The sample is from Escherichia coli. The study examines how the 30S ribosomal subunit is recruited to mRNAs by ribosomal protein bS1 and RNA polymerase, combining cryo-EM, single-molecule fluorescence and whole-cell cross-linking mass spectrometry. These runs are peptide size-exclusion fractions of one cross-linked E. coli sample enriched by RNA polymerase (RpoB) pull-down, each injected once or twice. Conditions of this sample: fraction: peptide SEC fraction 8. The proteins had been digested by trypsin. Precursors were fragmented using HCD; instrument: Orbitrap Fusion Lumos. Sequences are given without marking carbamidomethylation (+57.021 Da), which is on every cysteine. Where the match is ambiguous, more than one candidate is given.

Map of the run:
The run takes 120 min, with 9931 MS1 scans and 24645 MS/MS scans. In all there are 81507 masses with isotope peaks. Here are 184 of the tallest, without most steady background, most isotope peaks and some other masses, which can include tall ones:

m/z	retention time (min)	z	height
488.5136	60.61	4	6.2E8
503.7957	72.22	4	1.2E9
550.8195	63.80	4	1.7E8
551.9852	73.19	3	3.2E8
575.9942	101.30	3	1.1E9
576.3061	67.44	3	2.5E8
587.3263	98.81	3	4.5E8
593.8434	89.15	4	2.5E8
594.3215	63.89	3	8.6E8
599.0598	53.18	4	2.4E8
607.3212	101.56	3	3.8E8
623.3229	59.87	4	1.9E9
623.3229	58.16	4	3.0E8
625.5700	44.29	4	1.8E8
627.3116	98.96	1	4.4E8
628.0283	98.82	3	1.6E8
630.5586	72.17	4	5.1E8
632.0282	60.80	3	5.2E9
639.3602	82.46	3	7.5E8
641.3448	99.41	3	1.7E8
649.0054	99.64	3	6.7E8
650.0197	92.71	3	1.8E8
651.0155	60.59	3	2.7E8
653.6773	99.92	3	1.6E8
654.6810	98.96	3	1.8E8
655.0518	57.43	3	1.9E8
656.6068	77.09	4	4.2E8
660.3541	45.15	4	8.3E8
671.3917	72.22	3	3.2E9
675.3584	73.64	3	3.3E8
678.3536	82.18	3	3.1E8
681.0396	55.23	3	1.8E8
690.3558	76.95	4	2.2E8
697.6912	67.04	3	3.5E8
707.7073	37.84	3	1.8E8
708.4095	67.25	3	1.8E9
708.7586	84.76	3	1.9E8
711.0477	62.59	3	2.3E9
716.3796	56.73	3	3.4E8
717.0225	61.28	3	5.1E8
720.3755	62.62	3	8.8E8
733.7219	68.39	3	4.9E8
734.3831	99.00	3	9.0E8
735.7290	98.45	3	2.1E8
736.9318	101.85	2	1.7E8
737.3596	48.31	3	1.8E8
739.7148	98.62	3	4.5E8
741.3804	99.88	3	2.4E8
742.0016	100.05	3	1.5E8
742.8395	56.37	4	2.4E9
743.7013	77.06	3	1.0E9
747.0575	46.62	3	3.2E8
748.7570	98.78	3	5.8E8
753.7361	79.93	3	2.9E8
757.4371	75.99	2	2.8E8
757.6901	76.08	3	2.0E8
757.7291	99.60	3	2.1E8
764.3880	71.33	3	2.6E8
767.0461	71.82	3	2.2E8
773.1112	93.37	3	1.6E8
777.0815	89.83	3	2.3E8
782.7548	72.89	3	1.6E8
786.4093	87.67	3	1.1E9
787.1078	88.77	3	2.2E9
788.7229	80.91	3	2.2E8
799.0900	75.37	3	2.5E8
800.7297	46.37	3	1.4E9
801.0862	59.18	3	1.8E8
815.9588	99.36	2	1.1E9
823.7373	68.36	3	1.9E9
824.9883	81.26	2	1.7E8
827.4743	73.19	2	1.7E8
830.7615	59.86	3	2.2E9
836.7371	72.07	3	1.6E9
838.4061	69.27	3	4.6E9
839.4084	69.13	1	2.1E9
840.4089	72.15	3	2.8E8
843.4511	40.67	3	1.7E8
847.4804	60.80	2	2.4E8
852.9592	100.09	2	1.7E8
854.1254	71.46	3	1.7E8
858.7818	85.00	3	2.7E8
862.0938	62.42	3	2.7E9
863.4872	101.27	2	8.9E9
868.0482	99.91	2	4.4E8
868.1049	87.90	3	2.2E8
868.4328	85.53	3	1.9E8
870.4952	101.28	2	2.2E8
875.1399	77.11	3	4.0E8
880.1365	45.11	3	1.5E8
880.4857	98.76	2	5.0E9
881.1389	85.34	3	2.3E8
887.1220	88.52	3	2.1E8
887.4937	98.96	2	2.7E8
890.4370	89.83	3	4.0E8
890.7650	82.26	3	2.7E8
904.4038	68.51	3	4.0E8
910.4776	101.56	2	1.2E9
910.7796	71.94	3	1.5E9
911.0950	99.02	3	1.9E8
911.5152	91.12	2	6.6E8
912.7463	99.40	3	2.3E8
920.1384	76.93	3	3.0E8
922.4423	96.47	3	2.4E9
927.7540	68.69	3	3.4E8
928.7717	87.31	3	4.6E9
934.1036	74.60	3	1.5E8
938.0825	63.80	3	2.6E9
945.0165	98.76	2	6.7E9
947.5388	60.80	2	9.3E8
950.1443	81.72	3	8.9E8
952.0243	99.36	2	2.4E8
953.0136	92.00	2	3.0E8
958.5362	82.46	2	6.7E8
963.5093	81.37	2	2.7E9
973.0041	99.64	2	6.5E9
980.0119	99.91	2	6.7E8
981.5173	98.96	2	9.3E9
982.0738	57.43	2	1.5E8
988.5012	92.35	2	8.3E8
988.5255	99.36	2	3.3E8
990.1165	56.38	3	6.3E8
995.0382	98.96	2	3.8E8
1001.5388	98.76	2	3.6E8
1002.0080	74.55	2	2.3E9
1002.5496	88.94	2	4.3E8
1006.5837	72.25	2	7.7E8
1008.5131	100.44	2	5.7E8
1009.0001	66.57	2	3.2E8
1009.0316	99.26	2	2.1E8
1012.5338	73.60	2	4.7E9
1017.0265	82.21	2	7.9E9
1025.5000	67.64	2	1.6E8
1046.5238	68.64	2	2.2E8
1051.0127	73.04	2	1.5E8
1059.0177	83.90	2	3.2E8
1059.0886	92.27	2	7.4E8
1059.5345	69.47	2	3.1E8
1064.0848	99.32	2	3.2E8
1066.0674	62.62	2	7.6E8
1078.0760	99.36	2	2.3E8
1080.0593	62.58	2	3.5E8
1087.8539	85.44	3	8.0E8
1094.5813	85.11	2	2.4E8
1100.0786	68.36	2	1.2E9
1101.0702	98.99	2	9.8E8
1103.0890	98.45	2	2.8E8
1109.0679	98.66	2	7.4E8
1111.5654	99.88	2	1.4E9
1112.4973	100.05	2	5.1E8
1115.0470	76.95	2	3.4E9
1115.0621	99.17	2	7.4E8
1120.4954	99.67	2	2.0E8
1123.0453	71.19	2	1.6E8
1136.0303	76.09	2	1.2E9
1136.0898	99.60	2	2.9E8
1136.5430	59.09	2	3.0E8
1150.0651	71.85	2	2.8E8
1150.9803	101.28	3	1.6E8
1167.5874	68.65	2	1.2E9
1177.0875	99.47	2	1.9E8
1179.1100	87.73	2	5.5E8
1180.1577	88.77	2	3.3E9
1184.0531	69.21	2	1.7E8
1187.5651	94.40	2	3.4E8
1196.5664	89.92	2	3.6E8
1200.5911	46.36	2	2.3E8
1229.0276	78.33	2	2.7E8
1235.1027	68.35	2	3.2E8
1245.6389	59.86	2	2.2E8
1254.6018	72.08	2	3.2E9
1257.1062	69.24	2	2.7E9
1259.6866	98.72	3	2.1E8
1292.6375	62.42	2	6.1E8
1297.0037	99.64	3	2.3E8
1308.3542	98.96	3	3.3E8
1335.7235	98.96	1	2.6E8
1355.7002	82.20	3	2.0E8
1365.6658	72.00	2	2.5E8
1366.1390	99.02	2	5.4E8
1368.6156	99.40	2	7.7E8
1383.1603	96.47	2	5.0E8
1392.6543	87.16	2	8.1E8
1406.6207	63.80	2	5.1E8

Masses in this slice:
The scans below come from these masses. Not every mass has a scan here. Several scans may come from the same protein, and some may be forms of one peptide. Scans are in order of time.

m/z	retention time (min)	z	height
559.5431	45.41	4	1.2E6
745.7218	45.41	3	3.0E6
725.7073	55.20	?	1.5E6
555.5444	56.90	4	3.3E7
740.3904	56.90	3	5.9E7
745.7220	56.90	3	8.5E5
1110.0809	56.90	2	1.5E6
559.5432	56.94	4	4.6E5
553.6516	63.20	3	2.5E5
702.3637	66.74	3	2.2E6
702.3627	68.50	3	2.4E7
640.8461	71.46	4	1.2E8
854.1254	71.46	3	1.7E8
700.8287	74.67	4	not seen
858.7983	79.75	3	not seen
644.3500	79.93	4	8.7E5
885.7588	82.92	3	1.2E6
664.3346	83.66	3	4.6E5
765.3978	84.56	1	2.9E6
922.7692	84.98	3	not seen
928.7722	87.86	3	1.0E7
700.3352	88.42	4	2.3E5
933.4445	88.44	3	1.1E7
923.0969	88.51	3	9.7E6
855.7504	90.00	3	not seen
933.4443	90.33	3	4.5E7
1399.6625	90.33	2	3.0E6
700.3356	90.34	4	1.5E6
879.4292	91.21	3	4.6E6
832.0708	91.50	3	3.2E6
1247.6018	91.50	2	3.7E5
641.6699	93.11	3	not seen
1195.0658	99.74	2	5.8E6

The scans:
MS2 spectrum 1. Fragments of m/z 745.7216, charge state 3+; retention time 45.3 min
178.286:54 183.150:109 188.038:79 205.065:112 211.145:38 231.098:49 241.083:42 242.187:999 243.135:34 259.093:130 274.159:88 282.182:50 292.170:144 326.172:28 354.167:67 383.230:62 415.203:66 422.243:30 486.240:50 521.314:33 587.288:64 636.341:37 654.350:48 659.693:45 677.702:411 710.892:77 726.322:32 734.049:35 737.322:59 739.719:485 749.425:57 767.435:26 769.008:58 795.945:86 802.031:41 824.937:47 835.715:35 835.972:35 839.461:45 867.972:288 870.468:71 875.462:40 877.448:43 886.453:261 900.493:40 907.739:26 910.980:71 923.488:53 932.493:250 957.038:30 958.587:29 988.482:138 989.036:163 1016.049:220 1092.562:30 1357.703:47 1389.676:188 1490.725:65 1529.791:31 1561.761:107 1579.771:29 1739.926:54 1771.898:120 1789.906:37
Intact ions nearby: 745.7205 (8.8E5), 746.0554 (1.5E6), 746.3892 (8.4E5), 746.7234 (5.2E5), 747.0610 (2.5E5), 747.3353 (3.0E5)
Marked peaks: 422.24 (y3 +M(+15.99)KK), 521.31 (y4 +V), 636.34 (y5 +D), 749.43 (y6 +I), 1092.56 (y9 +DDI), 654.35 (y11++ +SK), 710.89 (y12++ +L), 767.44 (y13++ +I), 795.95 (y14++ +G), 839.46 (y15++ +S), 867.97 (y16++ +G), 932.49 (y17++ +E), 989.04 (y18++ +I), 659.69 (y18+++), 259.09 (b2 +EE), 835.97 (y16-CH4SO++), 900.49 (y17-CH4SO++), 923.49 (y17-H2O++), 957.04 (y18-CH4SO++), 241.08 (b2-H2O), 354.17 (b3-H2O), 231.10 (a2), 739.72 (precursor-H2O+++)
Sequence: EEIEGSGILSKDDIIDVM(+15.99)KK
ID confidence: confident
Source protein: DNA-directed RNA polymerase subunit beta (rpoB, P0A8V4)

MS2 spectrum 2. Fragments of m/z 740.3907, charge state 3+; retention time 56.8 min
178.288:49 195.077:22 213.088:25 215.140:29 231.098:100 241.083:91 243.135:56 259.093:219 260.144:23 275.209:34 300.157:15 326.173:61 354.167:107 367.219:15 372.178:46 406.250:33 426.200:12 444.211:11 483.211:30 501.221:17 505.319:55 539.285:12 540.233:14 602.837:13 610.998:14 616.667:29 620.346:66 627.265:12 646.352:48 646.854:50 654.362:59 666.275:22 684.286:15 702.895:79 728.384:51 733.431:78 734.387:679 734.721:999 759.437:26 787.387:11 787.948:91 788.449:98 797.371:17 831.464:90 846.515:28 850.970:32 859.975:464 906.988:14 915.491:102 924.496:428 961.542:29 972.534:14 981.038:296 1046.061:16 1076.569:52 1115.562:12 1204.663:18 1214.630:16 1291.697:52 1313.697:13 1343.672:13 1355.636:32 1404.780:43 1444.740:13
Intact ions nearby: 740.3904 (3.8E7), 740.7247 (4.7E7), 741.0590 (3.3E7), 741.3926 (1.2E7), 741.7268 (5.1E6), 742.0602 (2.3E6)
Against scan 1, the neutral mass is about 15.99 Da lighter. Shared peaks include scan 1's b2. Moved by the same mass: scan 1's y3 to 406.25, y4 to 505.32, y5 to 620.35, y6 to 733.43, y9 to 1076.57.
Marked peaks: 275.21 (y2 +KK), 406.25 (y3 +M), 505.32 (y4 +V), 620.35 (y5 +D), 733.43 (y6 +I), 367.22 (y6++), 846.52 (y7 +I), 961.54 (y8 +D), 1076.57 (y9 +D), 1204.66 (y10 +K), 602.84 (y10++), 1291.70 (y11 +S), 646.35 (y11++), 1404.78 (y12 +L), 702.90 (y12++), 759.44 (y13++ +I), 787.95 (y14++ +G), 831.46 (y15++ +S), 859.98 (y16++ +G), 924.50 (y17++ +E), 616.67 (y17+++), 981.04 (y18++ +I), 654.36 (y18+++), 259.09 (b2 +EE), 372.18 (b3 +I), 501.22 (b4 +E), 850.97 (y16-H2O++), 915.49 (y17-H2O++), 972.53 (y18-NH3++), 241.08 (b2-H2O), 354.17 (b3-H2O), 483.21 (b4-H2O), 540.23 (b5-H2O), 627.27 (b6-H2O), 684.29 (b7-H2O), 797.37 (b8-H2O), 1355.64 (b13-H2O), 231.10 (a2), 734.39 (precursor-H2O+++), 734.72 (precursor-NH3+++), 215.14 (int EI-CO), 243.14 (int EI), 260.14 (int MK), 300.16 (int IEG), 646.85 (y11++ isotope), 788.45 (y14++ isotope)
Sequence: EEIEGSGILSKDDIIDVMKK
ID confidence: confident
Source protein: DNA-directed RNA polymerase subunit beta (rpoB, P0A8V4)

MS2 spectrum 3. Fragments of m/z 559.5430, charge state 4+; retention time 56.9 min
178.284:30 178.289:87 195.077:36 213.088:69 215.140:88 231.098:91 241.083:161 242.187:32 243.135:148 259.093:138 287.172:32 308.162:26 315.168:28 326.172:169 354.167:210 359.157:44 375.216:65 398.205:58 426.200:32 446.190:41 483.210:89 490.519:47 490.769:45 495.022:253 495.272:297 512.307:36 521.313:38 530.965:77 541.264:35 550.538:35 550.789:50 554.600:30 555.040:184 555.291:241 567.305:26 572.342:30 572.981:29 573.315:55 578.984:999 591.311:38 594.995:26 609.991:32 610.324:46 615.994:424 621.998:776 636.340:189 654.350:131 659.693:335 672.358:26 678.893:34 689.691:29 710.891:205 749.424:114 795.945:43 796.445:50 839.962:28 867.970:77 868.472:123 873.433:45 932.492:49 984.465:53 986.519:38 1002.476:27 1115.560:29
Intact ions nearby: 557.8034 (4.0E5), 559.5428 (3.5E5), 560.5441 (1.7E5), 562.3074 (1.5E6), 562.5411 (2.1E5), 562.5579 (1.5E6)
The same neutral mass as scan 1, at another charge, but 12 min later. Shared peaks include scan 1's y5, y6, y11++, y12++, y14++, y16++, y17++ and y18+++.
Marked peaks: 521.31 (y4), 636.34 (y5 +D), 749.42 (y6 +I), 375.22 (y6++), 654.35 (y11++), 710.89 (y12++ +L), 795.95 (y14++ +GI), 530.97 (y14+++), 867.97 (y16++ +GS), 578.98 (y16+++), 932.49 (y17++ +E), 622.00 (y17+++), 659.69 (y18+++ +I), 495.02 (y18++++), 259.09 (b2 +EE), 572.34 (y5-CH4SO), 678.89 (y12-CH4SO++), 241.08 (b2-H2O), 354.17 (b3-H2O), 483.21 (b4-H2O), 231.10 (a2), 555.04 (precursor-H2O++++), 555.29 (precursor-NH3++++), 215.14 (int EI-CO), 243.14 (int EI), 315.17 (int GSGI), 359.16 (int KDD), 446.19 (int SKDD), 495.27 (y18++++ isotope), 796.45 (y14++ isotope), 868.47 (y16++ isotope)
Sequence: EEIEGSGILSKDDIIDVM(+15.99)KK
ID confidence: fairly confident
Source protein: DNA-directed RNA polymerase subunit beta (rpoB, P0A8V4)

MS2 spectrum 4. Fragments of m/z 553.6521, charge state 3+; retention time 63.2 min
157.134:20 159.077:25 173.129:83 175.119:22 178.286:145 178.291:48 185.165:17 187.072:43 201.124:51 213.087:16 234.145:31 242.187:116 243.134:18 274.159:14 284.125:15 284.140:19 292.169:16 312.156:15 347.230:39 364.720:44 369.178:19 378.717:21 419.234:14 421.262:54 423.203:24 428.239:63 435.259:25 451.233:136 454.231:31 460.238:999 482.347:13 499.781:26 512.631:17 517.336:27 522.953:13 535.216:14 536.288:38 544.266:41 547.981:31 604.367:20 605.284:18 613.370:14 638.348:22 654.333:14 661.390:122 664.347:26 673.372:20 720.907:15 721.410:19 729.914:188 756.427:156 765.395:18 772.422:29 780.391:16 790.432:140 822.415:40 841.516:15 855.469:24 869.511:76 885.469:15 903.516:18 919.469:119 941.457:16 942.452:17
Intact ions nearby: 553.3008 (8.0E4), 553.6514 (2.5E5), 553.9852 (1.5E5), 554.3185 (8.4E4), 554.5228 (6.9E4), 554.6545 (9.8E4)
Marked peaks: 234.15 (y2 +SK), 347.23 (y3 +L), 517.34 (y5 +GI), 604.37 (y6 +S), 661.39 (y7 +G), 790.43 (y8 +E), 903.52 (y9 +I), 673.37 (y12++ +RE(+14.02)E(+14.02)), 729.91 (y13++ +L), 201.12 (b2 +SL), 613.37 (b5 +LRE(+14.02)), 756.43 (b6 +E(+14.02)), 378.72 (b6++), 869.51 (b7 +I), 435.26 (b7++), 499.78 (b8++ +E), 772.42 (y8-H2O), 720.91 (y13-H2O++), 173.13 (a2), 841.52 (a7), 547.98 (precursor-NH3+++), 721.41 (y13-H2O++ isotope)
Sequence: SLLRE(+14.02)E(+14.02)IEGSGILSK
ID confidence: tentative
Other candidates: SLLR(+14.02)EE(+14.02)IEGSGILSK (doubtful)
Source protein: DNA-directed RNA polymerase subunit beta (rpoB, P0A8V4)

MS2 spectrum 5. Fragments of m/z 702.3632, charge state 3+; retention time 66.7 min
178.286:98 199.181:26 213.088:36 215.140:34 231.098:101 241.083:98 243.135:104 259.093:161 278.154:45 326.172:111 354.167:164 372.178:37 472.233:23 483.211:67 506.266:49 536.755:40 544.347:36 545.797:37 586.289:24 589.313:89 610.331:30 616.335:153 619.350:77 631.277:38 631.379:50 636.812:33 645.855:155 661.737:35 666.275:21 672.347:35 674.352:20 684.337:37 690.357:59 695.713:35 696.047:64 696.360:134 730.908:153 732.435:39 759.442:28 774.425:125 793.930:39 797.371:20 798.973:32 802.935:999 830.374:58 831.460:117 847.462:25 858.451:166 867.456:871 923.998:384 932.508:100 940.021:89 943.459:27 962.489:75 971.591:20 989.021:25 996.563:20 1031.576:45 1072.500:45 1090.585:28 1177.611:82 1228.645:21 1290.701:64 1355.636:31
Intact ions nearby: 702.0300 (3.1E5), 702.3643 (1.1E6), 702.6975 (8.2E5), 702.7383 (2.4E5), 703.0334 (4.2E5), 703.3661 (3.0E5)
Marked peaks: nothing assigned
Sequence: no peptide assigned

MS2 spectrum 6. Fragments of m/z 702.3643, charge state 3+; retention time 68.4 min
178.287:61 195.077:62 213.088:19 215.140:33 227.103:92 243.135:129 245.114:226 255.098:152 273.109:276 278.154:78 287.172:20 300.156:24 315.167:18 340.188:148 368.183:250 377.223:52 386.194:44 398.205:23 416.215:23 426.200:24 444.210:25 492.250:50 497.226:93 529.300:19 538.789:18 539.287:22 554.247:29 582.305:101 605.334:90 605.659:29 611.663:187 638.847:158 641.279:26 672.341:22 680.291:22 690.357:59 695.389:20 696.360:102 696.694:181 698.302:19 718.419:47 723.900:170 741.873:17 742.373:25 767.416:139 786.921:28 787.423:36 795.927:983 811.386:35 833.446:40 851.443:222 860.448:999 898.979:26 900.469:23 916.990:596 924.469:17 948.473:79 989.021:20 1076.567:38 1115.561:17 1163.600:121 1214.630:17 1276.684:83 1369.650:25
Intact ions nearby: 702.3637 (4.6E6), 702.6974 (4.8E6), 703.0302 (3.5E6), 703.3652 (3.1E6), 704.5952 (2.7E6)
Marked peaks: 278.15 (y2 +MK), 377.22 (y3 +V), 492.25 (y4 +D), 605.33 (y5 +I), 718.42 (y6 +I), 833.45 (y7 +D), 948.47 (y8 +D), 1076.57 (y9 +K), 538.79 (y9++), 1163.60 (y10 +S), 582.31 (y10++), 1276.68 (y11 +L), 638.85 (y11++), 695.39 (y12++ +I), 723.90 (y13++ +G), 767.42 (y14++ +S), 795.93 (y15++ +G), 860.45 (y16++ +E), 916.99 (y17++ +I), 611.66 (y17+++), 273.11 (b2 +EE(+14.02)), 386.19 (b3 +I), 786.92 (y15-H2O++), 851.44 (y16-H2O++), 255.10 (b2-H2O), 368.18 (b3-H2O), 497.23 (b4-H2O), 554.25 (b5-H2O), 641.28 (b6-H2O), 698.30 (b7-H2O), 811.39 (b8-H2O), 924.47 (b9-H2O), 1369.65 (b13-H2O), 741.87 (b14-H2O++), 245.11 (a2), 696.36 (precursor-H2O+++), 696.69 (precursor-NH3+++), 215.14 (int IE-CO), 243.14 (int IE), 300.16 (int IEG), 315.17 (int GSGI), 539.29 (y9++ isotope), 742.37 (b14-H2O++ isotope), 787.42 (y15-H2O++ isotope)
Sequence: EE(+14.02)IEGSGILSKDDIIDVMK
ID confidence: tentative
Other candidates: E(+14.02)EIEGSGILSKDDIIDVMK (tentative)
Source protein: DNA-directed RNA polymerase subunit beta (rpoB, P0A8V4)

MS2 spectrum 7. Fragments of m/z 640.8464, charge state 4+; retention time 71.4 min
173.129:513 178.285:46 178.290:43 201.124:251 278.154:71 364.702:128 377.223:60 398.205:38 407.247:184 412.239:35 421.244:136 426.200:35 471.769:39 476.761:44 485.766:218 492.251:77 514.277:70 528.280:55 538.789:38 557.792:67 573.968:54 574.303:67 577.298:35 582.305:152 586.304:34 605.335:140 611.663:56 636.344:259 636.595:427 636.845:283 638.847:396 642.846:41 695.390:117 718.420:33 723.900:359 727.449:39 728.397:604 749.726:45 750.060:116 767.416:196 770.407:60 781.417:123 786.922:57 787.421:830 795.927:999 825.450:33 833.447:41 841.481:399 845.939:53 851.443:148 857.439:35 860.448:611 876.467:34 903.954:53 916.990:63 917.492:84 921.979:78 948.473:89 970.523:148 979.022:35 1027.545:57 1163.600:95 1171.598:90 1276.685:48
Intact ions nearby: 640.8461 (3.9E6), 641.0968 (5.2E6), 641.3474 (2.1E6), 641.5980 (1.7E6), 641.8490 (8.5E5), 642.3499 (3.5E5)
Marked peaks: 278.15 (y2 +MK), 377.22 (y3 +V), 492.25 (y4 +D), 605.34 (y5 +I), 718.42 (y6 +I), 833.45 (y7 +D), 948.47 (y8 +D), 538.79 (y9++ +K), 1163.60 (y10 +S), 582.31 (y10++), 1276.69 (y11 +L), 638.85 (y11++), 695.39 (y12++ +I), 723.90 (y13++ +G), 767.42 (y14++ +S), 795.93 (y15++ +G), 860.45 (y16++ +E), 573.97 (y16+++), 916.99 (y17++ +I), 611.66 (y17+++), 749.73 (y20+++ +REE), 787.42 (y21+++ +L), 201.12 (b2 +SL), 728.40 (b6), 364.70 (b6++), 841.48 (b7 +I), 421.24 (b7++), 970.52 (b8 +E), 485.77 (b8++), 1027.55 (b9 +G), 514.28 (b9++), 557.79 (b10++ +S), 1171.60 (b11 +G), 586.30 (b11++), 642.85 (b12++ +I), 921.98 (b17++), 786.92 (y15-H2O++), 851.44 (y16-H2O++), 412.24 (b7-H2O++), 476.76 (b8-H2O++), 577.30 (b11-H2O++), 173.13 (a2), 636.34 (precursor-H2O++++), 636.60 (precursor-NH3++++), 528.28 (int LREE), 574.30 (y16+++ isotope), 636.85 (precursor-NH3++++ isotope), 750.06 (y20+++ isotope), 917.49 (y17++ isotope)
Sequence: SLLREEIEGSGILSKDDIIDVMK
ID confidence: confident
Source protein: DNA-directed RNA polymerase subunit beta (rpoB, P0A8V4)

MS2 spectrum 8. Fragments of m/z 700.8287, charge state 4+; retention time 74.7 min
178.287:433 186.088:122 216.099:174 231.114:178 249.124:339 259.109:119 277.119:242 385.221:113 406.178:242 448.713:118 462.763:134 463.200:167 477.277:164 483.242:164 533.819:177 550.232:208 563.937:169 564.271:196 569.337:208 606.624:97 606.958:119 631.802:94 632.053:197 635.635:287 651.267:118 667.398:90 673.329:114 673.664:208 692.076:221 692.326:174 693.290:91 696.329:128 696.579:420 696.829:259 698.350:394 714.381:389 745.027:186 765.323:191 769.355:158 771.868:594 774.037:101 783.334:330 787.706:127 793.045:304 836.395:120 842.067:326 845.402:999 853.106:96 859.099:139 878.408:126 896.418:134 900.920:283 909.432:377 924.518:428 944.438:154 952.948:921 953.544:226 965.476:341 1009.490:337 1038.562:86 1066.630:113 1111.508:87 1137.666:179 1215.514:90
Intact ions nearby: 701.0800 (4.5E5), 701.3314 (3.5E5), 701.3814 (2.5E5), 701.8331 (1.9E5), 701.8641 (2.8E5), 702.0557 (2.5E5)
Marked peaks: 385.22 (y3 +THK), 714.38 (y6 +SEI), 924.52 (y8 +PL), 462.76 (y8++), 1038.56 (y9 +N), 698.35 (y12++ +DQN), 771.87 (y13++ +M(+15.99)), 845.40 (y14++ +F), 563.94 (y14+++), 909.43 (y15++ +Q), 606.62 (y15+++), 952.95 (y16++ +S), 635.64 (y16+++), 1009.49 (y17++ +L), 673.33 (y17+++), 745.03 (y19+++ +SQ), 774.04 (y20+++ +S), 793.05 (y21+++ +G), 842.07 (y22+++ +F), 631.80 (y22++++), 277.12 (b2 +EF), 783.33 (b7), 896.42 (b8 +L), 1111.51 (b10 +SQ), 836.40 (y14-H2O++), 900.92 (y15-NH3++), 944.44 (y16-NH3++), 259.11 (b2-H2O), 406.18 (b3-H2O), 463.20 (b4-H2O), 550.23 (b5-H2O), 765.32 (b7-H2O), 878.41 (b8-H2O), 249.12 (a2), 696.33 (precursor-H2O++++), 696.58 (precursor-NH3++++), 216.10 (int SQ), 564.27 (y14+++ isotope), 606.96 (y15+++ isotope), 632.05 (y22++++ isotope), 673.66 (y17+++ isotope), 696.83 (precursor-NH3++++ isotope)
Sequence: EFFGSSQLSQFM(+15.99)DQNNPLSEITHK
ID confidence: confident
Source protein: DNA-directed RNA polymerase subunit beta (rpoB, P0A8V4)

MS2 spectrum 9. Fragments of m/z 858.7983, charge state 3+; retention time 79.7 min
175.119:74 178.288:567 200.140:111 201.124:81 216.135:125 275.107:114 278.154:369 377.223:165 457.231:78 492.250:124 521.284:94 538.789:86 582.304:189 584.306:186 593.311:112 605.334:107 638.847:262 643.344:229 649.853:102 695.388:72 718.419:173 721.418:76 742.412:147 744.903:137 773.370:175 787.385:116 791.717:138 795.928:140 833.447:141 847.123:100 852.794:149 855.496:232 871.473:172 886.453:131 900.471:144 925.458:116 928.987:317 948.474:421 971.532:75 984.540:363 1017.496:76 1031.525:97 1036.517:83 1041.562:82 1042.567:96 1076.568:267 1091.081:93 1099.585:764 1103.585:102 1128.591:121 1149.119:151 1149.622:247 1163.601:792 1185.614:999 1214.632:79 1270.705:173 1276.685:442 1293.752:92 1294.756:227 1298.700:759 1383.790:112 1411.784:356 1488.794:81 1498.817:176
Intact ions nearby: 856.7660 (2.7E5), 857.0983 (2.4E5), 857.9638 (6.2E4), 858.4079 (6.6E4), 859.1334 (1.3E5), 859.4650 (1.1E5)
Marked peaks: 278.15 (y2 +MK), 377.22 (y3 +V), 492.25 (y4 +D), 605.33 (y5 +I), 718.42 (y6 +I), 833.45 (y7 +D), 948.47 (y8 +D), 1076.57 (y9 +K), 538.79 (y9++), 1163.60 (y10 +S), 582.30 (y10++), 1276.69 (y11 +L), 638.85 (y11++), 695.39 (y12++ +I), 795.93 (y15++ +GSG), 201.12 (b2 +SL), 742.41 (b6), 855.50 (b7 +I), 984.54 (b8 +E), 1041.56 (b9 +G), 521.28 (b9++), 1128.59 (b10 +S), 1185.61 (b11 +G), 593.31 (b11++), 1298.70 (b12 +I), 649.85 (b12++), 1411.78 (b13 +L), 1498.82 (b14 +S), 871.47 (b16++ +KD), 928.99 (b17++ +D), 1099.59 (b20++ +IID), 1149.12 (b21++ +V), 1214.63 (b22++ +M), 584.31 (b11-H2O++), 1091.08 (b20-NH3++), 1270.71 (a12), 1383.79 (a13), 852.79 (precursor-H2O+++), 216.14 (int SK), 457.23 (int DDII), 1042.57 (b9 isotope), 1149.62 (b21++ isotope)
Sequence: SLLRE(+14.02)EIEGSGILSKDDIIDVMK
ID confidence: doubtful
Other candidates: SLLREE(+14.02)IEGSGILSKDDIIDVMK (doubtful); SLLR(+14.02)EEIEGSGILSKDDIIDVMK (doubtful)
Source protein: DNA-directed RNA polymerase subunit beta (rpoB, P0A8V4)

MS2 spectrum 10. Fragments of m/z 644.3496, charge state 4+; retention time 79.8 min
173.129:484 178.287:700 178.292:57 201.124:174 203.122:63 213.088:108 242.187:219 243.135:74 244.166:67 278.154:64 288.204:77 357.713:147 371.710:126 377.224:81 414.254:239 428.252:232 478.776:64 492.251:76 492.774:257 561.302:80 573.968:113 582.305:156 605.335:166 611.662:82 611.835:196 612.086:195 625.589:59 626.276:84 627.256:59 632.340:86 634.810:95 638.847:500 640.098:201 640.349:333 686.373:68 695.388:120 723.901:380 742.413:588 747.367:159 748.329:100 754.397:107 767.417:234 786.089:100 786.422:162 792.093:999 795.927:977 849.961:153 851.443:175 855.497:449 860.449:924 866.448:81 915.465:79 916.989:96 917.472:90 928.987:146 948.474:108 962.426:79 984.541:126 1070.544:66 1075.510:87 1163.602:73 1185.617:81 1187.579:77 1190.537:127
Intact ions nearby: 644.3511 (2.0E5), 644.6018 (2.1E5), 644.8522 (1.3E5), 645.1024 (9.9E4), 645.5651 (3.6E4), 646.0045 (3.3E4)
Marked peaks: 278.15 (y2 +MK), 377.22 (y3 +V), 492.25 (y4 +D), 605.34 (y5 +I), 948.47 (y8 +DDI), 1163.60 (y10 +SK), 582.31 (y10++), 638.85 (y11++ +L), 695.39 (y12++ +I), 723.90 (y13++ +G), 767.42 (y14++ +S), 795.93 (y15++ +G), 860.45 (y16++ +E), 573.97 (y16+++), 916.99 (y17++ +I), 611.66 (y17+++), 754.40 (y20+++ +RE(+14.02)E), 792.09 (y21+++ +L), 201.12 (b2 +SL), 742.41 (b6), 371.71 (b6++), 855.50 (b7 +I), 428.25 (b7++), 984.54 (b8 +E), 492.77 (b8++), 1185.62 (b11 +GSG), 928.99 (b17++), 851.44 (y16-H2O++), 173.13 (a2), 640.10 (precursor-NH3++++), 243.14 (int EI), 640.35 (precursor-NH3++++ isotope)
Sequence: SLLRE(+14.02)EIEGSGILSKDDIIDVMK
ID confidence: doubtful
Other candidates: SLLREE(+14.02)IEGSGILSKDDIIDVMK (doubtful); SLLR(+14.02)EEIEGSGILSKDDIIDVMK (doubtful)
Source protein: DNA-directed RNA polymerase subunit beta (rpoB, P0A8V4)

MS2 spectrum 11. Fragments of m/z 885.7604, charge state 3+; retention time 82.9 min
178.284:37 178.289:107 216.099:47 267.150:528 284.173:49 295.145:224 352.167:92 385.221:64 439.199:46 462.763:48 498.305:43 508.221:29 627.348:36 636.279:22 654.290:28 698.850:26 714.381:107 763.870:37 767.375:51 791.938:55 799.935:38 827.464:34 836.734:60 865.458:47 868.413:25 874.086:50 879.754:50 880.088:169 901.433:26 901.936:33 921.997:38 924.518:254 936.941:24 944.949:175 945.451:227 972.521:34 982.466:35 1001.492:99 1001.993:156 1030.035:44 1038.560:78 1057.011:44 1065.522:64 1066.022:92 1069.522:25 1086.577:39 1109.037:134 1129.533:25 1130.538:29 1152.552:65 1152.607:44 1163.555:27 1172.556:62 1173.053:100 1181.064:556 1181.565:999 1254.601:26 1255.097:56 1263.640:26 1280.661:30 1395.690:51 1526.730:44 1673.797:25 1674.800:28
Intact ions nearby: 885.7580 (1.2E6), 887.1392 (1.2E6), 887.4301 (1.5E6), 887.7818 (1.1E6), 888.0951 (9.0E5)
Relative to scan 8, the neutral mass is about 145.03 Da lighter. Recurring here: scan 8's y3, y6, y8, y8++ and y9.
Marked peaks: 284.17 (y2 +HK), 385.22 (y3 +T), 498.31 (y4 +I), 627.35 (y5 +E), 714.38 (y6 +S), 827.46 (y7 +L), 924.52 (y8 +P), 462.76 (y8++), 1038.56 (y9 +N), 1152.61 (y10 +N), 1280.66 (y11 +Q), 1395.69 (y12 +D), 1526.73 (y13 +M), 763.87 (y13++), 1673.80 (y14 +F), 901.43 (y15++ +Q), 944.95 (y16++ +S), 1001.49 (y17++ +L), 1065.52 (y18++ +Q), 1109.04 (y19++ +S), 1152.55 (y20++ +S), 1181.06 (y21++ +G), 1254.60 (y22++ +F), 836.73 (y22+++), 295.15 (b2 +FF), 352.17 (b3 +G), 439.20 (b4 +S), 654.29 (b6 +SQ), 767.38 (b7 +L), 982.47 (b9 +SQ), 1129.53 (b10 +F), 1263.64 (y11-NH3), 1057.01 (y18-NH3++), 1172.56 (y21-NH3++), 508.22 (b5-H2O), 636.28 (b6-H2O), 267.15 (a2), 879.75 (precursor-H2O+++), 880.09 (precursor-NH3+++), 216.10 (int SQ), 901.94 (y15++ isotope), 945.45 (y16++ isotope), 1001.99 (y17++ isotope), 1066.02 (y18++ isotope), 1130.54 (b10 isotope), 1173.05 (y21-NH3++ isotope), 1181.57 (y21++ isotope), 1255.10 (y22++ isotope), 1674.80 (y14 isotope)
Sequence: FFGSSQLSQFMDQNNPLSEITHK
ID confidence: confident
Source protein: DNA-directed RNA polymerase subunit beta (rpoB, P0A8V4)

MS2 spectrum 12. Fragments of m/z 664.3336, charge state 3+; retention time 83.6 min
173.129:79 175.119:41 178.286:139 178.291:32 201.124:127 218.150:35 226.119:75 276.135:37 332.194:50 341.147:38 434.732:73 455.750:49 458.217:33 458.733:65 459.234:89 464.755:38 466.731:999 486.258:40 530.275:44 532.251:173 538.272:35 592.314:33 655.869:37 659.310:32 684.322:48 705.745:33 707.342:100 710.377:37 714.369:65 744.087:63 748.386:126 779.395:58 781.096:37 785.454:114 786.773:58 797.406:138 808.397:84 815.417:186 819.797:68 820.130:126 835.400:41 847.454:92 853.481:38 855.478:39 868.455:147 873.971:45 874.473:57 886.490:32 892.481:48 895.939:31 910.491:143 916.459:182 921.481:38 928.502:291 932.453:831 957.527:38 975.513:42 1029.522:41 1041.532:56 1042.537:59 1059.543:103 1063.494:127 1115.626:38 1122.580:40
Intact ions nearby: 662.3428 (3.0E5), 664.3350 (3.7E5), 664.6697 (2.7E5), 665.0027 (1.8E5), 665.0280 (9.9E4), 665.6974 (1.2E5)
Marked peaks: 218.15 (y2 +AK), 332.19 (y3 +N), 592.31 (y5 +M(+15.99)I), 707.34 (y6 +D), 835.40 (y7 +Q), 932.45 (y8 +P), 466.73 (y8++), 1063.49 (y9 +M), 532.25 (y9++), 895.94 (y16++), 201.12 (b2 +LS), 486.26 (b5 +LGD), 714.37 (b7 +LD), 815.42 (b8 +T), 928.50 (b9 +L), 1059.54 (b10 +M), 868.46 (y8-CH4SO), 434.73 (y8-CH4SO++), 458.22 (y8-NH3++), 797.41 (b8-H2O), 910.49 (b9-H2O), 1041.53 (b10-H2O), 173.13 (a2), 226.12 (int PQ), 341.15 (int PQD), 1042.54 (b10-H2O isotope)
Sequence: LSLGDLDTLMPQDM(+15.99)INAK
ID confidence: confident
Source protein: DNA-directed RNA polymerase subunit beta (rpoB, P0A8V4)

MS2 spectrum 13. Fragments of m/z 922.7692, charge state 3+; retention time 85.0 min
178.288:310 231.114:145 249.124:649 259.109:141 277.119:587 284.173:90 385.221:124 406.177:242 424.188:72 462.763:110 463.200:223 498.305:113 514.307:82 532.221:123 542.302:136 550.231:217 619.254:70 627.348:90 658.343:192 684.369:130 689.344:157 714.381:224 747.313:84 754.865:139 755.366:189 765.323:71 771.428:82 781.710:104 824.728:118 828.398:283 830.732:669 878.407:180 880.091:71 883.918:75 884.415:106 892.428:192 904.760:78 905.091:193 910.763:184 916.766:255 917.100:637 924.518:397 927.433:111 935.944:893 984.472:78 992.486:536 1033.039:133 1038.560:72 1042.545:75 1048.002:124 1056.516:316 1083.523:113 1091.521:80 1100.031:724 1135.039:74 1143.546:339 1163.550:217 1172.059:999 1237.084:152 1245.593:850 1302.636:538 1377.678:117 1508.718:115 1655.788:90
Against scan 8, this peptide measures about 34.00 Da lighter. The peaks in common include that scan's b2, y3, y6, y8, y8++ and y9. Shifted by that mass, divided by the ion's charge: that scan's y13++ to 754.87, y14++ to 828.40, y15++ to 892.43, y16++ to 935.94, y17++ to 992.49.
Marked peaks: 284.17 (y2 +HK), 385.22 (y3 +T), 498.31 (y4 +I), 627.35 (y5 +E), 714.38 (y6 +S), 924.52 (y8 +PL), 462.76 (y8++), 1038.56 (y9 +N), 1377.68 (y12 +D(-18.01)QN), 689.34 (y12++), 1508.72 (y13 +M), 754.87 (y13++), 1655.79 (y14 +F), 828.40 (y14++), 892.43 (y15++ +Q), 935.94 (y16++ +S), 992.49 (y17++ +L), 1056.52 (y18++ +Q), 1100.03 (y19++ +S), 1143.55 (y20++ +S), 1172.06 (y21++ +G), 781.71 (y21+++), 1245.59 (y22++ +F), 830.73 (y22+++), 277.12 (b2 +EF), 424.19 (b3 +F), 883.92 (y15-NH3++), 927.43 (y16-NH3++), 1048.00 (y18-NH3++), 1091.52 (y19-NH3++), 1135.04 (y20-NH3++), 1163.55 (y21-NH3++), 1237.08 (y22-NH3++), 259.11 (b2-H2O), 406.18 (b3-H2O), 463.20 (b4-H2O), 550.23 (b5-H2O), 765.32 (b7-H2O), 878.41 (b8-H2O), 249.12 (a2), 916.77 (precursor-H2O+++), 917.10 (precursor-NH3+++), 755.37 (y13++ isotope), 884.42 (y15-NH3++ isotope)
Sequence: EFFGSSQLSQFMD(-18.01)QNNPLSEITHK
ID confidence: fairly confident
Source protein: DNA-directed RNA polymerase subunit beta (rpoB, P0A8V4)

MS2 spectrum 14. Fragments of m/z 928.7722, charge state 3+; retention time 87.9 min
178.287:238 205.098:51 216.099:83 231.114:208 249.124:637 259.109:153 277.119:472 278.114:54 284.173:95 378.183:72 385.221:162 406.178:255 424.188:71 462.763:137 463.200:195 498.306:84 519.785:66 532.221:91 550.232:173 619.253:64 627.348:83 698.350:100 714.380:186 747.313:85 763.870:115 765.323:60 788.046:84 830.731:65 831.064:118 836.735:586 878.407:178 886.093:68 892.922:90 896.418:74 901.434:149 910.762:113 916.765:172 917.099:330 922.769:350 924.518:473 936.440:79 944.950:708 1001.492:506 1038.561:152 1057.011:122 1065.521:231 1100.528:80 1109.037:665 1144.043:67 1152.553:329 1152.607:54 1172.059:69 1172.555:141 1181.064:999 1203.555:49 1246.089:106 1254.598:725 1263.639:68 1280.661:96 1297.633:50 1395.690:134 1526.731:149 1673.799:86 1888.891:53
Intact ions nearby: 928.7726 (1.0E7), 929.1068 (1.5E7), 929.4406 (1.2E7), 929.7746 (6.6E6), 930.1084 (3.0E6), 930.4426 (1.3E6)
Relative to scan 8, this peptide measures about 15.99 Da lighter. Recurring here: scan 8's b2, b8, y3, y6, y8, y8++, y9 and y12++. Moved by the same mass, divided by the ion's charge: scan 8's y13++ to 763.87, y15++ to 901.43, y16++ to 944.95, y17++ to 1001.49, y22+++ to 836.74.
Marked peaks: 284.17 (y2 +HK), 385.22 (y3 +T), 498.31 (y4 +I), 627.35 (y5 +E), 714.38 (y6 +S), 924.52 (y8 +PL), 462.76 (y8++), 1038.56 (y9 +N), 519.79 (y9++), 1152.61 (y10 +N), 1280.66 (y11 +Q), 1395.69 (y12 +D), 698.35 (y12++), 1526.73 (y13 +M), 763.87 (y13++), 1673.80 (y14 +F), 901.43 (y15++ +Q), 1888.89 (y16 +S), 944.95 (y16++), 1001.49 (y17++ +L), 1065.52 (y18++ +Q), 1109.04 (y19++ +S), 1152.55 (y20++ +S), 1181.06 (y21++ +G), 1254.60 (y22++ +F), 836.74 (y22+++), 277.12 (b2 +EF), 424.19 (b3 +F), 896.42 (b8), 1263.64 (y11-NH3), 892.92 (y15-NH3++), 936.44 (y16-NH3++), 1057.01 (y18-NH3++), 1100.53 (y19-NH3++), 1144.04 (y20-NH3++), 1172.06 (y21-H2O++), 1172.56 (y21-NH3++), 1246.09 (y22-NH3++), 259.11 (b2-H2O), 406.18 (b3-H2O), 463.20 (b4-H2O), 550.23 (b5-H2O), 765.32 (b7-H2O), 878.41 (b8-H2O), 249.12 (a2), 922.77 (precursor-H2O+++), 205.10 (int FG), 216.10 (int SQ)
Sequence: EFFGSSQLSQFMDQNNPLSEITHK
ID confidence: confident
Source protein: DNA-directed RNA polymerase subunit beta (rpoB, P0A8V4)

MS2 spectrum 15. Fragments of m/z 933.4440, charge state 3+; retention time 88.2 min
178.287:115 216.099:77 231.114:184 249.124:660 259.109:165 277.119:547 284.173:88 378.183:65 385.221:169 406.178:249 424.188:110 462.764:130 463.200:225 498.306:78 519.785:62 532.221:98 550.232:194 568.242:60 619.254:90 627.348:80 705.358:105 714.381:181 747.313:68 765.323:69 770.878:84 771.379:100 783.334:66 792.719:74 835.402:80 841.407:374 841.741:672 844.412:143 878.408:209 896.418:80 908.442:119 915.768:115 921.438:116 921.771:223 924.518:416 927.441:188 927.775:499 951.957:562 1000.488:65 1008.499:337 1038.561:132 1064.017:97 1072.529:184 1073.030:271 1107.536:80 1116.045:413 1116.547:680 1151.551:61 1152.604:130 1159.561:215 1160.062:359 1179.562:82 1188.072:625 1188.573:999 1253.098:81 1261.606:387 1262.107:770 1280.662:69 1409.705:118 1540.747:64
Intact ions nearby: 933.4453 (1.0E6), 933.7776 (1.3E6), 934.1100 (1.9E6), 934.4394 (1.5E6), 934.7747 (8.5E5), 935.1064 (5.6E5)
Marked peaks: nothing assigned
Sequence: no reliable match

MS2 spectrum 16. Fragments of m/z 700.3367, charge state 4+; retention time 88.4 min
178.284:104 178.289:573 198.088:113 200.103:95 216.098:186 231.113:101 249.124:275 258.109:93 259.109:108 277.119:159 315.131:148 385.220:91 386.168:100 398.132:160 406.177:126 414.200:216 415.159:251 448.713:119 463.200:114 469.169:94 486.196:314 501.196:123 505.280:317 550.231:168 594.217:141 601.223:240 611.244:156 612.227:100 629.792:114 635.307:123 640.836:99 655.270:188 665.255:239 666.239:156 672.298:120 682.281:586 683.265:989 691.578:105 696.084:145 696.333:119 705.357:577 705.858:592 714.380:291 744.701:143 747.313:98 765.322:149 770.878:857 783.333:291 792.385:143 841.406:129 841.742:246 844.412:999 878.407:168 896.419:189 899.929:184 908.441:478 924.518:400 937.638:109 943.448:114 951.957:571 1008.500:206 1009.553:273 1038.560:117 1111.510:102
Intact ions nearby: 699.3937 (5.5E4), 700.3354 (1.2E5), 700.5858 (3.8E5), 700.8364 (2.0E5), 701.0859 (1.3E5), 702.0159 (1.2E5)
Marked peaks: nothing assigned
Sequence: none found

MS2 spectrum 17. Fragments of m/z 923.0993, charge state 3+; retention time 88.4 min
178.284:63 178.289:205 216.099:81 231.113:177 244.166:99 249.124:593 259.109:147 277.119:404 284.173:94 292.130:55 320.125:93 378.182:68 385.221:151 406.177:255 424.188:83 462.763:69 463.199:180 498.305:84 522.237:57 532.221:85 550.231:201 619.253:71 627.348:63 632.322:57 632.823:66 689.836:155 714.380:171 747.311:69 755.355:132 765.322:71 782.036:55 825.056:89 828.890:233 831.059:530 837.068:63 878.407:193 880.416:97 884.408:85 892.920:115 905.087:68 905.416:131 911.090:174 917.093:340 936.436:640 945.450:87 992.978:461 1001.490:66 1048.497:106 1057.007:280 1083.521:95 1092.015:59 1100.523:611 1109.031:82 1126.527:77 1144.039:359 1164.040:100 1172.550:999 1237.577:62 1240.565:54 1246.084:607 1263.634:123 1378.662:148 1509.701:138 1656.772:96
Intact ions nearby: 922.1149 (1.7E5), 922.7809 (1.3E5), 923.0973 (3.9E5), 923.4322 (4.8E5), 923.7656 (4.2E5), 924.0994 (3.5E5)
Marked peaks: nothing assigned
Sequence: unassigned

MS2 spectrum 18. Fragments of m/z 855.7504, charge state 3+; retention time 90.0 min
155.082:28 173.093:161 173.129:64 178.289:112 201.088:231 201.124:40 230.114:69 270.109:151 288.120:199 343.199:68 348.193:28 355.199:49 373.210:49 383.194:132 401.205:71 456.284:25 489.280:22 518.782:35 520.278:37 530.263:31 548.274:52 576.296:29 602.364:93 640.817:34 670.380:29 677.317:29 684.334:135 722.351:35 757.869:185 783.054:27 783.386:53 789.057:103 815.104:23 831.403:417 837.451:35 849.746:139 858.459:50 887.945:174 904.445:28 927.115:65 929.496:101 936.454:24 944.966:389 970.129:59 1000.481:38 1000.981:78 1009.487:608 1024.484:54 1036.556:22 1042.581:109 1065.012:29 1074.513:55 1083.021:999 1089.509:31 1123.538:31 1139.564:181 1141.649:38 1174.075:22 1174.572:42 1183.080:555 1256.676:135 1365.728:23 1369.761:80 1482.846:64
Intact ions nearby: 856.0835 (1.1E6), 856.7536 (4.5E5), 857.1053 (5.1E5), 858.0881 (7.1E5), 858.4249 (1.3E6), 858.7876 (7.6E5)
Marked peaks: 489.28 (y5), 602.36 (y6 +L), 1036.56 (y9 +RYD), 518.78 (y9++), 576.30 (y10++ +D), 640.82 (y11++ +E), 684.33 (y12++ +S), 757.87 (y13++ +F), 831.40 (y14++ +F), 887.95 (y15++ +L), 944.97 (y16++ +N), 1009.49 (y17++ +E), 1083.02 (y18++ +F), 1139.56 (y19++ +L), 1183.08 (y20++ +S), 789.06 (y20+++), 201.09 (b2 +AE), 288.12 (b3 +S), 401.21 (b4 +L), 548.27 (b5 +F), 677.32 (b6 +E), 904.45 (b8 +NL), 936.45 (y16-NH3++), 1000.48 (y17-H2O++), 1000.98 (y17-NH3++), 1074.51 (y18-NH3++), 1174.08 (y20-H2O++), 1174.57 (y20-NH3++), 270.11 (b3-H2O), 383.19 (b4-H2O), 530.26 (b5-H2O), 173.09 (a2), 373.21 (a4), 520.28 (a5), 849.75 (precursor-H2O+++), 173.13 (int SL-CO), 201.12 (int SL), 348.19 (int SLF)
Sequence: AESLFENLFFSEDRYDLSAVGR
ID confidence: confident
Source protein: DNA-directed RNA polymerase subunit beta (rpoB, P0A8V4)

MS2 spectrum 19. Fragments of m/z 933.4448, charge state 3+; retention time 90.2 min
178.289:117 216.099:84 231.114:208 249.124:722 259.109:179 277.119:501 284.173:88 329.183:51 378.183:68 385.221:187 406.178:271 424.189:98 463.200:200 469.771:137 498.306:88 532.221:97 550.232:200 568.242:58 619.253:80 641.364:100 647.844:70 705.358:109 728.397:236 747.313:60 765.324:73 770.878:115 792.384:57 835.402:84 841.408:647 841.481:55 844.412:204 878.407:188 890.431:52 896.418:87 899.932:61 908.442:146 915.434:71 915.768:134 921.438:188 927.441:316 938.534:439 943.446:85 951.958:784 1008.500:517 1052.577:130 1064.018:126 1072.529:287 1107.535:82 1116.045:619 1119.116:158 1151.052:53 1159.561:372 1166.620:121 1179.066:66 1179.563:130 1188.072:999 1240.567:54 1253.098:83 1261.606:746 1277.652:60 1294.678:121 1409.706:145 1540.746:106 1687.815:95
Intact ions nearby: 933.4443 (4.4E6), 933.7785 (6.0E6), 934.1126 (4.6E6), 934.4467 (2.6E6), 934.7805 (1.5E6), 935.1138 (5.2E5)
Relative to scan 14, the neutral mass is about 14.02 Da heavier. Recurring here: that scan's b2, b3, b8, y2, y3 and y4. Moved by the same mass, divided by the ion's charge: scan 14's y5 to 641.36, y6 to 728.40, y8 to 938.53, y8++ to 469.77, y9 to 1052.58.
Marked peaks: 284.17 (y2 +HK), 385.22 (y3 +T), 498.31 (y4 +I), 641.36 (y5 +E(+14.02)), 728.40 (y6 +S), 841.48 (y7 +L), 938.53 (y8 +P), 469.77 (y8++), 1052.58 (y9 +N), 1166.62 (y10 +N), 1294.68 (y11 +Q), 647.84 (y11++), 1409.71 (y12 +D), 705.36 (y12++), 1540.75 (y13 +M), 770.88 (y13++), 1687.82 (y14 +F), 844.41 (y14++), 908.44 (y15++ +Q), 951.96 (y16++ +S), 1008.50 (y17++ +L), 1072.53 (y18++ +Q), 1116.05 (y19++ +S), 1159.56 (y20++ +S), 1188.07 (y21++ +G), 792.38 (y21+++), 1261.61 (y22++ +F), 841.41 (y22+++), 890.43 (y23+++ +F), 277.12 (b2 +EF), 424.19 (b3 +F), 568.24 (b5 +GS), 896.42 (b8 +SQL), 1277.65 (y11-NH3), 835.40 (y14-H2O++), 899.93 (y15-NH3++), 943.45 (y16-NH3++), 1064.02 (y18-NH3++), 1107.54 (y19-NH3++), 1151.05 (y20-NH3++), 1179.07 (y21-H2O++), 1179.56 (y21-NH3++), 1253.10 (y22-NH3++), 259.11 (b2-H2O), 406.18 (b3-H2O), 463.20 (b4-H2O), 550.23 (b5-H2O), 765.32 (b7-H2O), 878.41 (b8-H2O), 1240.57 (b11-H2O), 249.12 (a2), 927.44 (precursor-H2O+++), 216.10 (int SQ), 329.18 (int SQL)
Sequence: EFFGSSQLSQFMDQNNPLSE(+14.02)ITHK
ID confidence: fairly confident
Source protein: DNA-directed RNA polymerase subunit beta (rpoB, P0A8V4)

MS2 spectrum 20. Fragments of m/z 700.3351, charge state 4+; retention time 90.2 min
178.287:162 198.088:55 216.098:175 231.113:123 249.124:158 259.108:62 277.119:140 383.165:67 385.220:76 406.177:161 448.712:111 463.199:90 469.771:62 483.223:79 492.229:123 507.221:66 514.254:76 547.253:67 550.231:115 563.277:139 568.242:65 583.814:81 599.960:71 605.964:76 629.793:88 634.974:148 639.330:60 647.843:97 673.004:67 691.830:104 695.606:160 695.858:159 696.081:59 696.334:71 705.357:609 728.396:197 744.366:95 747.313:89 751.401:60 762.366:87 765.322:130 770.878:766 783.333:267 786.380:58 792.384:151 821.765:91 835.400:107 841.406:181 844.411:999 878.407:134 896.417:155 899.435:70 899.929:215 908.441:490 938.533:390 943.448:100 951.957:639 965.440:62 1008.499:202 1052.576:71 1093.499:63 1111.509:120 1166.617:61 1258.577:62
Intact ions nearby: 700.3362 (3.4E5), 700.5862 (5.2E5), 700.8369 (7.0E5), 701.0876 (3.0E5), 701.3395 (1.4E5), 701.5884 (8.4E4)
The same neutral mass as scan 19, in a different charge state and at about the same time. Shared peaks include that scan's y12++, y13++, y14++, y15++, y16++, y17++, y21+++ and y22+++.
Marked peaks: 385.22 (y3 +THK), 728.40 (y6 +SE(+14.02)I), 938.53 (y8 +PL), 469.77 (y8++), 1052.58 (y9 +N), 1166.62 (y10 +N), 583.81 (y10++), 647.84 (y11++ +Q), 705.36 (y12++ +D), 770.88 (y13++ +M), 514.25 (y13+++), 844.41 (y14++ +F), 563.28 (y14+++), 908.44 (y15++ +Q), 605.96 (y15+++), 951.96 (y16++ +S), 634.97 (y16+++), 1008.50 (y17++ +L), 744.37 (y19+++ +SQ), 792.38 (y21+++ +GS), 841.41 (y22+++ +F), 277.12 (b2 +EF), 568.24 (b5 +FGS), 783.33 (b7 +SQ), 896.42 (b8 +L), 1111.51 (b10 +SQ), 1258.58 (b11 +F), 639.33 (y11-NH3++), 762.37 (y13-NH3++), 835.40 (y14-H2O++), 899.44 (y15-H2O++), 899.93 (y15-NH3++), 943.45 (y16-NH3++), 259.11 (b2-H2O), 406.18 (b3-H2O), 463.20 (b4-H2O), 550.23 (b5-H2O), 765.32 (b7-H2O), 878.41 (b8-H2O), 965.44 (b9-H2O), 1093.50 (b10-H2O), 249.12 (a2), 696.08 (precursor-NH3++++), 198.09 (int SQ-H2O), 216.10 (int SQ), 696.33 (precursor-NH3++++ isotope)
Sequence: EFFGSSQLSQFMDQNNPLSE(+14.02)ITHK
ID confidence: fairly confident
Source protein: DNA-directed RNA polymerase subunit beta (rpoB, P0A8V4)

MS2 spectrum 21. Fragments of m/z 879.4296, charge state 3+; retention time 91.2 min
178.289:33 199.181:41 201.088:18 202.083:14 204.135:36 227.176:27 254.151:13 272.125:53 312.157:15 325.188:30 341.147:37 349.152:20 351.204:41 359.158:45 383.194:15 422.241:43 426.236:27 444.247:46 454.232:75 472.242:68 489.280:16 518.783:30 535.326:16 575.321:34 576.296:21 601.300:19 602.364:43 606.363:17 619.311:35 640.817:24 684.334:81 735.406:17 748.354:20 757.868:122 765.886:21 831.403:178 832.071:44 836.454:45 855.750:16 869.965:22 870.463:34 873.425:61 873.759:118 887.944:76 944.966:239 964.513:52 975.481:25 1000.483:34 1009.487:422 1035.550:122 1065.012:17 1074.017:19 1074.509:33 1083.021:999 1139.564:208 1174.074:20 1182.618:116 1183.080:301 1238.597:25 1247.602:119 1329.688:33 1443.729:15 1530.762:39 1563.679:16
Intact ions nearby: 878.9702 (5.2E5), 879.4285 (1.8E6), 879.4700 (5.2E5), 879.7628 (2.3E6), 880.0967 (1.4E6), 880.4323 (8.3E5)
Compared with scan 18, the neutral mass is about 71.04 Da heavier. Shared peaks include scan 18's y13++, y14++, y15++, y16++, y17++, y18++, y19++ and y20++. Moved by the same mass: scan 18's b2 to 272.13 (b3 here), b3 to 359.16 (b4 here), b4 to 472.24 (b5 here), b5 to 619.31 (b6 here), b6 to 748.35 (b7 here).
Marked peaks: 489.28 (y5), 602.36 (y6 +L), 518.78 (y9++ +RYD), 576.30 (y10++ +D), 640.82 (y11++ +E), 684.33 (y12++ +S), 757.87 (y13++ +F), 831.40 (y14++ +F), 887.94 (y15++ +L), 944.97 (y16++ +N), 1009.49 (y17++ +E), 1083.02 (y18++ +F), 1139.56 (y19++ +L), 1183.08 (y20++ +S), 1247.60 (y21++ +E), 832.07 (y21+++), 855.75 (y22+++ +A), 272.13 (b3 +AAE), 359.16 (b4 +S), 472.24 (b5 +L), 619.31 (b6 +F), 748.35 (b7 +E), 975.48 (b9 +NL), 1074.51 (b18++), 1000.48 (y17-H2O++), 1074.02 (y18-H2O++), 1174.07 (y20-H2O++), 1238.60 (y21-H2O++), 341.15 (b4-H2O), 454.23 (b5-H2O), 601.30 (b6-H2O), 444.25 (a5), 873.43 (precursor-H2O+++), 873.76 (precursor-NH3+++), 201.09 (int AE)
Sequence: AAESLFENLFFSEDRYDLSAVGR
ID confidence: confident
Source protein: DNA-directed RNA polymerase subunit beta (rpoB, P0A8V4)

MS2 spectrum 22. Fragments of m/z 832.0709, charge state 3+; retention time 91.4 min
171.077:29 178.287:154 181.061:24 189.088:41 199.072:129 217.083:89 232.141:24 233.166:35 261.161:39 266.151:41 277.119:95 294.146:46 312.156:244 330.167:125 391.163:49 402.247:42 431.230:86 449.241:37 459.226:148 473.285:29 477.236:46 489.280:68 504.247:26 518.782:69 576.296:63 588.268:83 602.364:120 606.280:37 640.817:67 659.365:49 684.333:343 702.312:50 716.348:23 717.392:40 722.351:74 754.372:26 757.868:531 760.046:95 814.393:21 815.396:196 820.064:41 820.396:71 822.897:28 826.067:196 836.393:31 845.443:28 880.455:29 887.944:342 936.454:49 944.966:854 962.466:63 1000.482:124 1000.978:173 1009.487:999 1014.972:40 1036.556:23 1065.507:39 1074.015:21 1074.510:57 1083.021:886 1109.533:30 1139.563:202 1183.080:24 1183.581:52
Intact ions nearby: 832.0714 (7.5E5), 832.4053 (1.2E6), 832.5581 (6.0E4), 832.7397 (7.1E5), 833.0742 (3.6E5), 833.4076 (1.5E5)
Compared with scan 18, the neutral mass is about 71.04 Da lighter. The peaks in common include that scan's y12++, y13++, y15++, y16++, y17++, y18++, y19++ and y20++. Shifted by that mass: that scan's b3 to 217.08 (b2 here), b4 to 330.17 (b3 here), b5 to 477.24 (b4 here), b6 to 606.28 (b5 here).
Marked peaks: 232.14 (y2 +GR), 402.25 (y4 +AV), 489.28 (y5 +S), 602.36 (y6 +L), 717.39 (y7 +D), 880.46 (y8 +Y), 1036.56 (y9 +R), 518.78 (y9++), 576.30 (y10++ +D), 640.82 (y11++ +E), 684.33 (y12++ +S), 757.87 (y13++ +F), 887.94 (y15++ +LF), 944.97 (y16++ +N), 1009.49 (y17++ +E), 1083.02 (y18++ +F), 722.35 (y18+++), 1139.56 (y19++ +L), 760.05 (y19+++), 1183.08 (y20++ +S), 217.08 (b2 +ES), 330.17 (b3 +L), 477.24 (b4 +F), 606.28 (b5 +E), 822.90 (y14-NH3++), 936.45 (y16-NH3++), 1000.48 (y17-H2O++), 1000.98 (y17-NH3++), 1074.02 (y18-H2O++), 1074.51 (y18-NH3++), 199.07 (b2-H2O), 312.16 (b3-H2O), 459.23 (b4-H2O), 588.27 (b5-H2O), 702.31 (b6-H2O), 815.40 (b7-H2O), 962.47 (b8-H2O), 1109.53 (b9-H2O), 189.09 (a2), 449.24 (a4), 826.07 (precursor-H2O+++), 233.17 (int LF-CO), 261.16 (int LF), 277.12 (int FE), 391.16 (int FEN), 504.25 (int LFEN), 1183.58 (y20++ isotope)
Sequence: ESLFENLFFSEDRYDLSAVGR
ID confidence: confident
Source protein: DNA-directed RNA polymerase subunit beta (rpoB, P0A8V4)

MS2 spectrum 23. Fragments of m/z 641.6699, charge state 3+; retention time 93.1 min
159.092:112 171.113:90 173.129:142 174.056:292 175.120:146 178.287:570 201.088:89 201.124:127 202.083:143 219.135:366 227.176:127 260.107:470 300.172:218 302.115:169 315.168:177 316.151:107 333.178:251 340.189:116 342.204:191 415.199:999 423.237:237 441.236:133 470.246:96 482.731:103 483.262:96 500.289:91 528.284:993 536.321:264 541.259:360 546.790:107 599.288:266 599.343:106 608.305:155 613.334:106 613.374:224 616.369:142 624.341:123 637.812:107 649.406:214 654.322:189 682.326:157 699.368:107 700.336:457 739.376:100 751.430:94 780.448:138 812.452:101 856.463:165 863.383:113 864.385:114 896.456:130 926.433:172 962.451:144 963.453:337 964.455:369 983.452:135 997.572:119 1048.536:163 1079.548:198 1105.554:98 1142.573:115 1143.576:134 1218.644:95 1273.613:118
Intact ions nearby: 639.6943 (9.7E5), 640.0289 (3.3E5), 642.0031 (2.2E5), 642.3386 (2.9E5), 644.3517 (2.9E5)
Marked peaks: 219.14 (y2 +SL), 333.18 (y3 +N), 616.37 (y6 +GLI), 997.57 (y10), 260.11 (b2 +VC), 470.25 (b4 +PI), 599.29 (b5 +E), 700.34 (b6 +T), 926.43 (b8 +PE), 983.45 (b9 +G), 201.12 (y2-H2O), 315.17 (y3-H2O), 316.15 (y3-NH3), 599.34 (y6-NH3), 682.33 (b6-H2O), 340.19 (int PIE), 441.24 (int PIET), 608.31 (int PEGPNI)
Sequence: VCPIETPEGPNIGLINSL
ID confidence: confident
Source protein: DNA-directed RNA polymerase subunit beta (rpoB, P0A8V4)

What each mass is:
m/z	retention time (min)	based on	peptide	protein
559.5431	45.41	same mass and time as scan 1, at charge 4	EEIEGSGILSKDDIIDVM(+15.99)KK	rpoB
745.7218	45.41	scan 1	EEIEGSGILSKDDIIDVM(+15.99)KK	rpoB
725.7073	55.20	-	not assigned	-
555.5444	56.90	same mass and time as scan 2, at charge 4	EEIEGSGILSKDDIIDVMKK	rpoB
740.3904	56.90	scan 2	EEIEGSGILSKDDIIDVMKK	rpoB
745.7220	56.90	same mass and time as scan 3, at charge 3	EEIEGSGILSKDDIIDVM(+15.99)KK	rpoB
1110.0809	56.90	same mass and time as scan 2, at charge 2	EEIEGSGILSKDDIIDVMKK	rpoB
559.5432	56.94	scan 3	EEIEGSGILSKDDIIDVM(+15.99)KK	rpoB
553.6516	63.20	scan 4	SLLRE(+14.02)E(+14.02)IEGSGILSK (site uncertain)	rpoB
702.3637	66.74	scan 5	not assigned	-
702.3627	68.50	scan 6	EE(+14.02)IEGSGILSKDDIIDVMK (site uncertain)	rpoB
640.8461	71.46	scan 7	SLLREEIEGSGILSKDDIIDVMK	rpoB
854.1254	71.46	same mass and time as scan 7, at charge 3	SLLREEIEGSGILSKDDIIDVMK	rpoB
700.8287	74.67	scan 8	EFFGSSQLSQFM(+15.99)DQNNPLSEITHK	rpoB
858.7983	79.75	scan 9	SLLRE(+14.02)EIEGSGILSKDDIIDVMK (site uncertain)	rpoB
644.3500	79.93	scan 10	SLLRE(+14.02)EIEGSGILSKDDIIDVMK (site uncertain)	rpoB
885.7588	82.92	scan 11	FFGSSQLSQFMDQNNPLSEITHK	rpoB
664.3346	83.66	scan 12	LSLGDLDTLMPQDM(+15.99)INAK	rpoB
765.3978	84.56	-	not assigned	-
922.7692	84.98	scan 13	EFFGSSQLSQFMD(-18.01)QNNPLSEITHK	rpoB
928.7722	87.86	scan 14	EFFGSSQLSQFMDQNNPLSEITHK	rpoB
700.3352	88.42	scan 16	not assigned	-
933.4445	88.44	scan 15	not assigned	-
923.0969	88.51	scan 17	not assigned	-
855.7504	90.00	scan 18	AESLFENLFFSEDRYDLSAVGR	rpoB
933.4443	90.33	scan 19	EFFGSSQLSQFMDQNNPLSE(+14.02)ITHK	rpoB
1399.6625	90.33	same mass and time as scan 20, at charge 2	EFFGSSQLSQFMDQNNPLSE(+14.02)ITHK	rpoB
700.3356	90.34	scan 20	EFFGSSQLSQFMDQNNPLSE(+14.02)ITHK	rpoB
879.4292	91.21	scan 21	AAESLFENLFFSEDRYDLSAVGR	rpoB
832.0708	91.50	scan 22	ESLFENLFFSEDRYDLSAVGR	rpoB
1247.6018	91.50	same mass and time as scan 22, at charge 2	ESLFENLFFSEDRYDLSAVGR	rpoB
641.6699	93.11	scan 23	VCPIETPEGPNIGLINSL	rpoB
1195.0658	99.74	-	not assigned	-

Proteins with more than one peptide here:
- Scans 1, 2, 3, 4, 6, 7, 8, 9, 10, 11, 12, 13, 14, 18, 19, 20, 21, 22 and 23: 11 peptides of DNA-directed RNA polymerase subunit beta (rpoB, P0A8V4). These scans cover residues 380-402, 408-431, 479-496, 504-527 and 558-575 of its 1342 residues.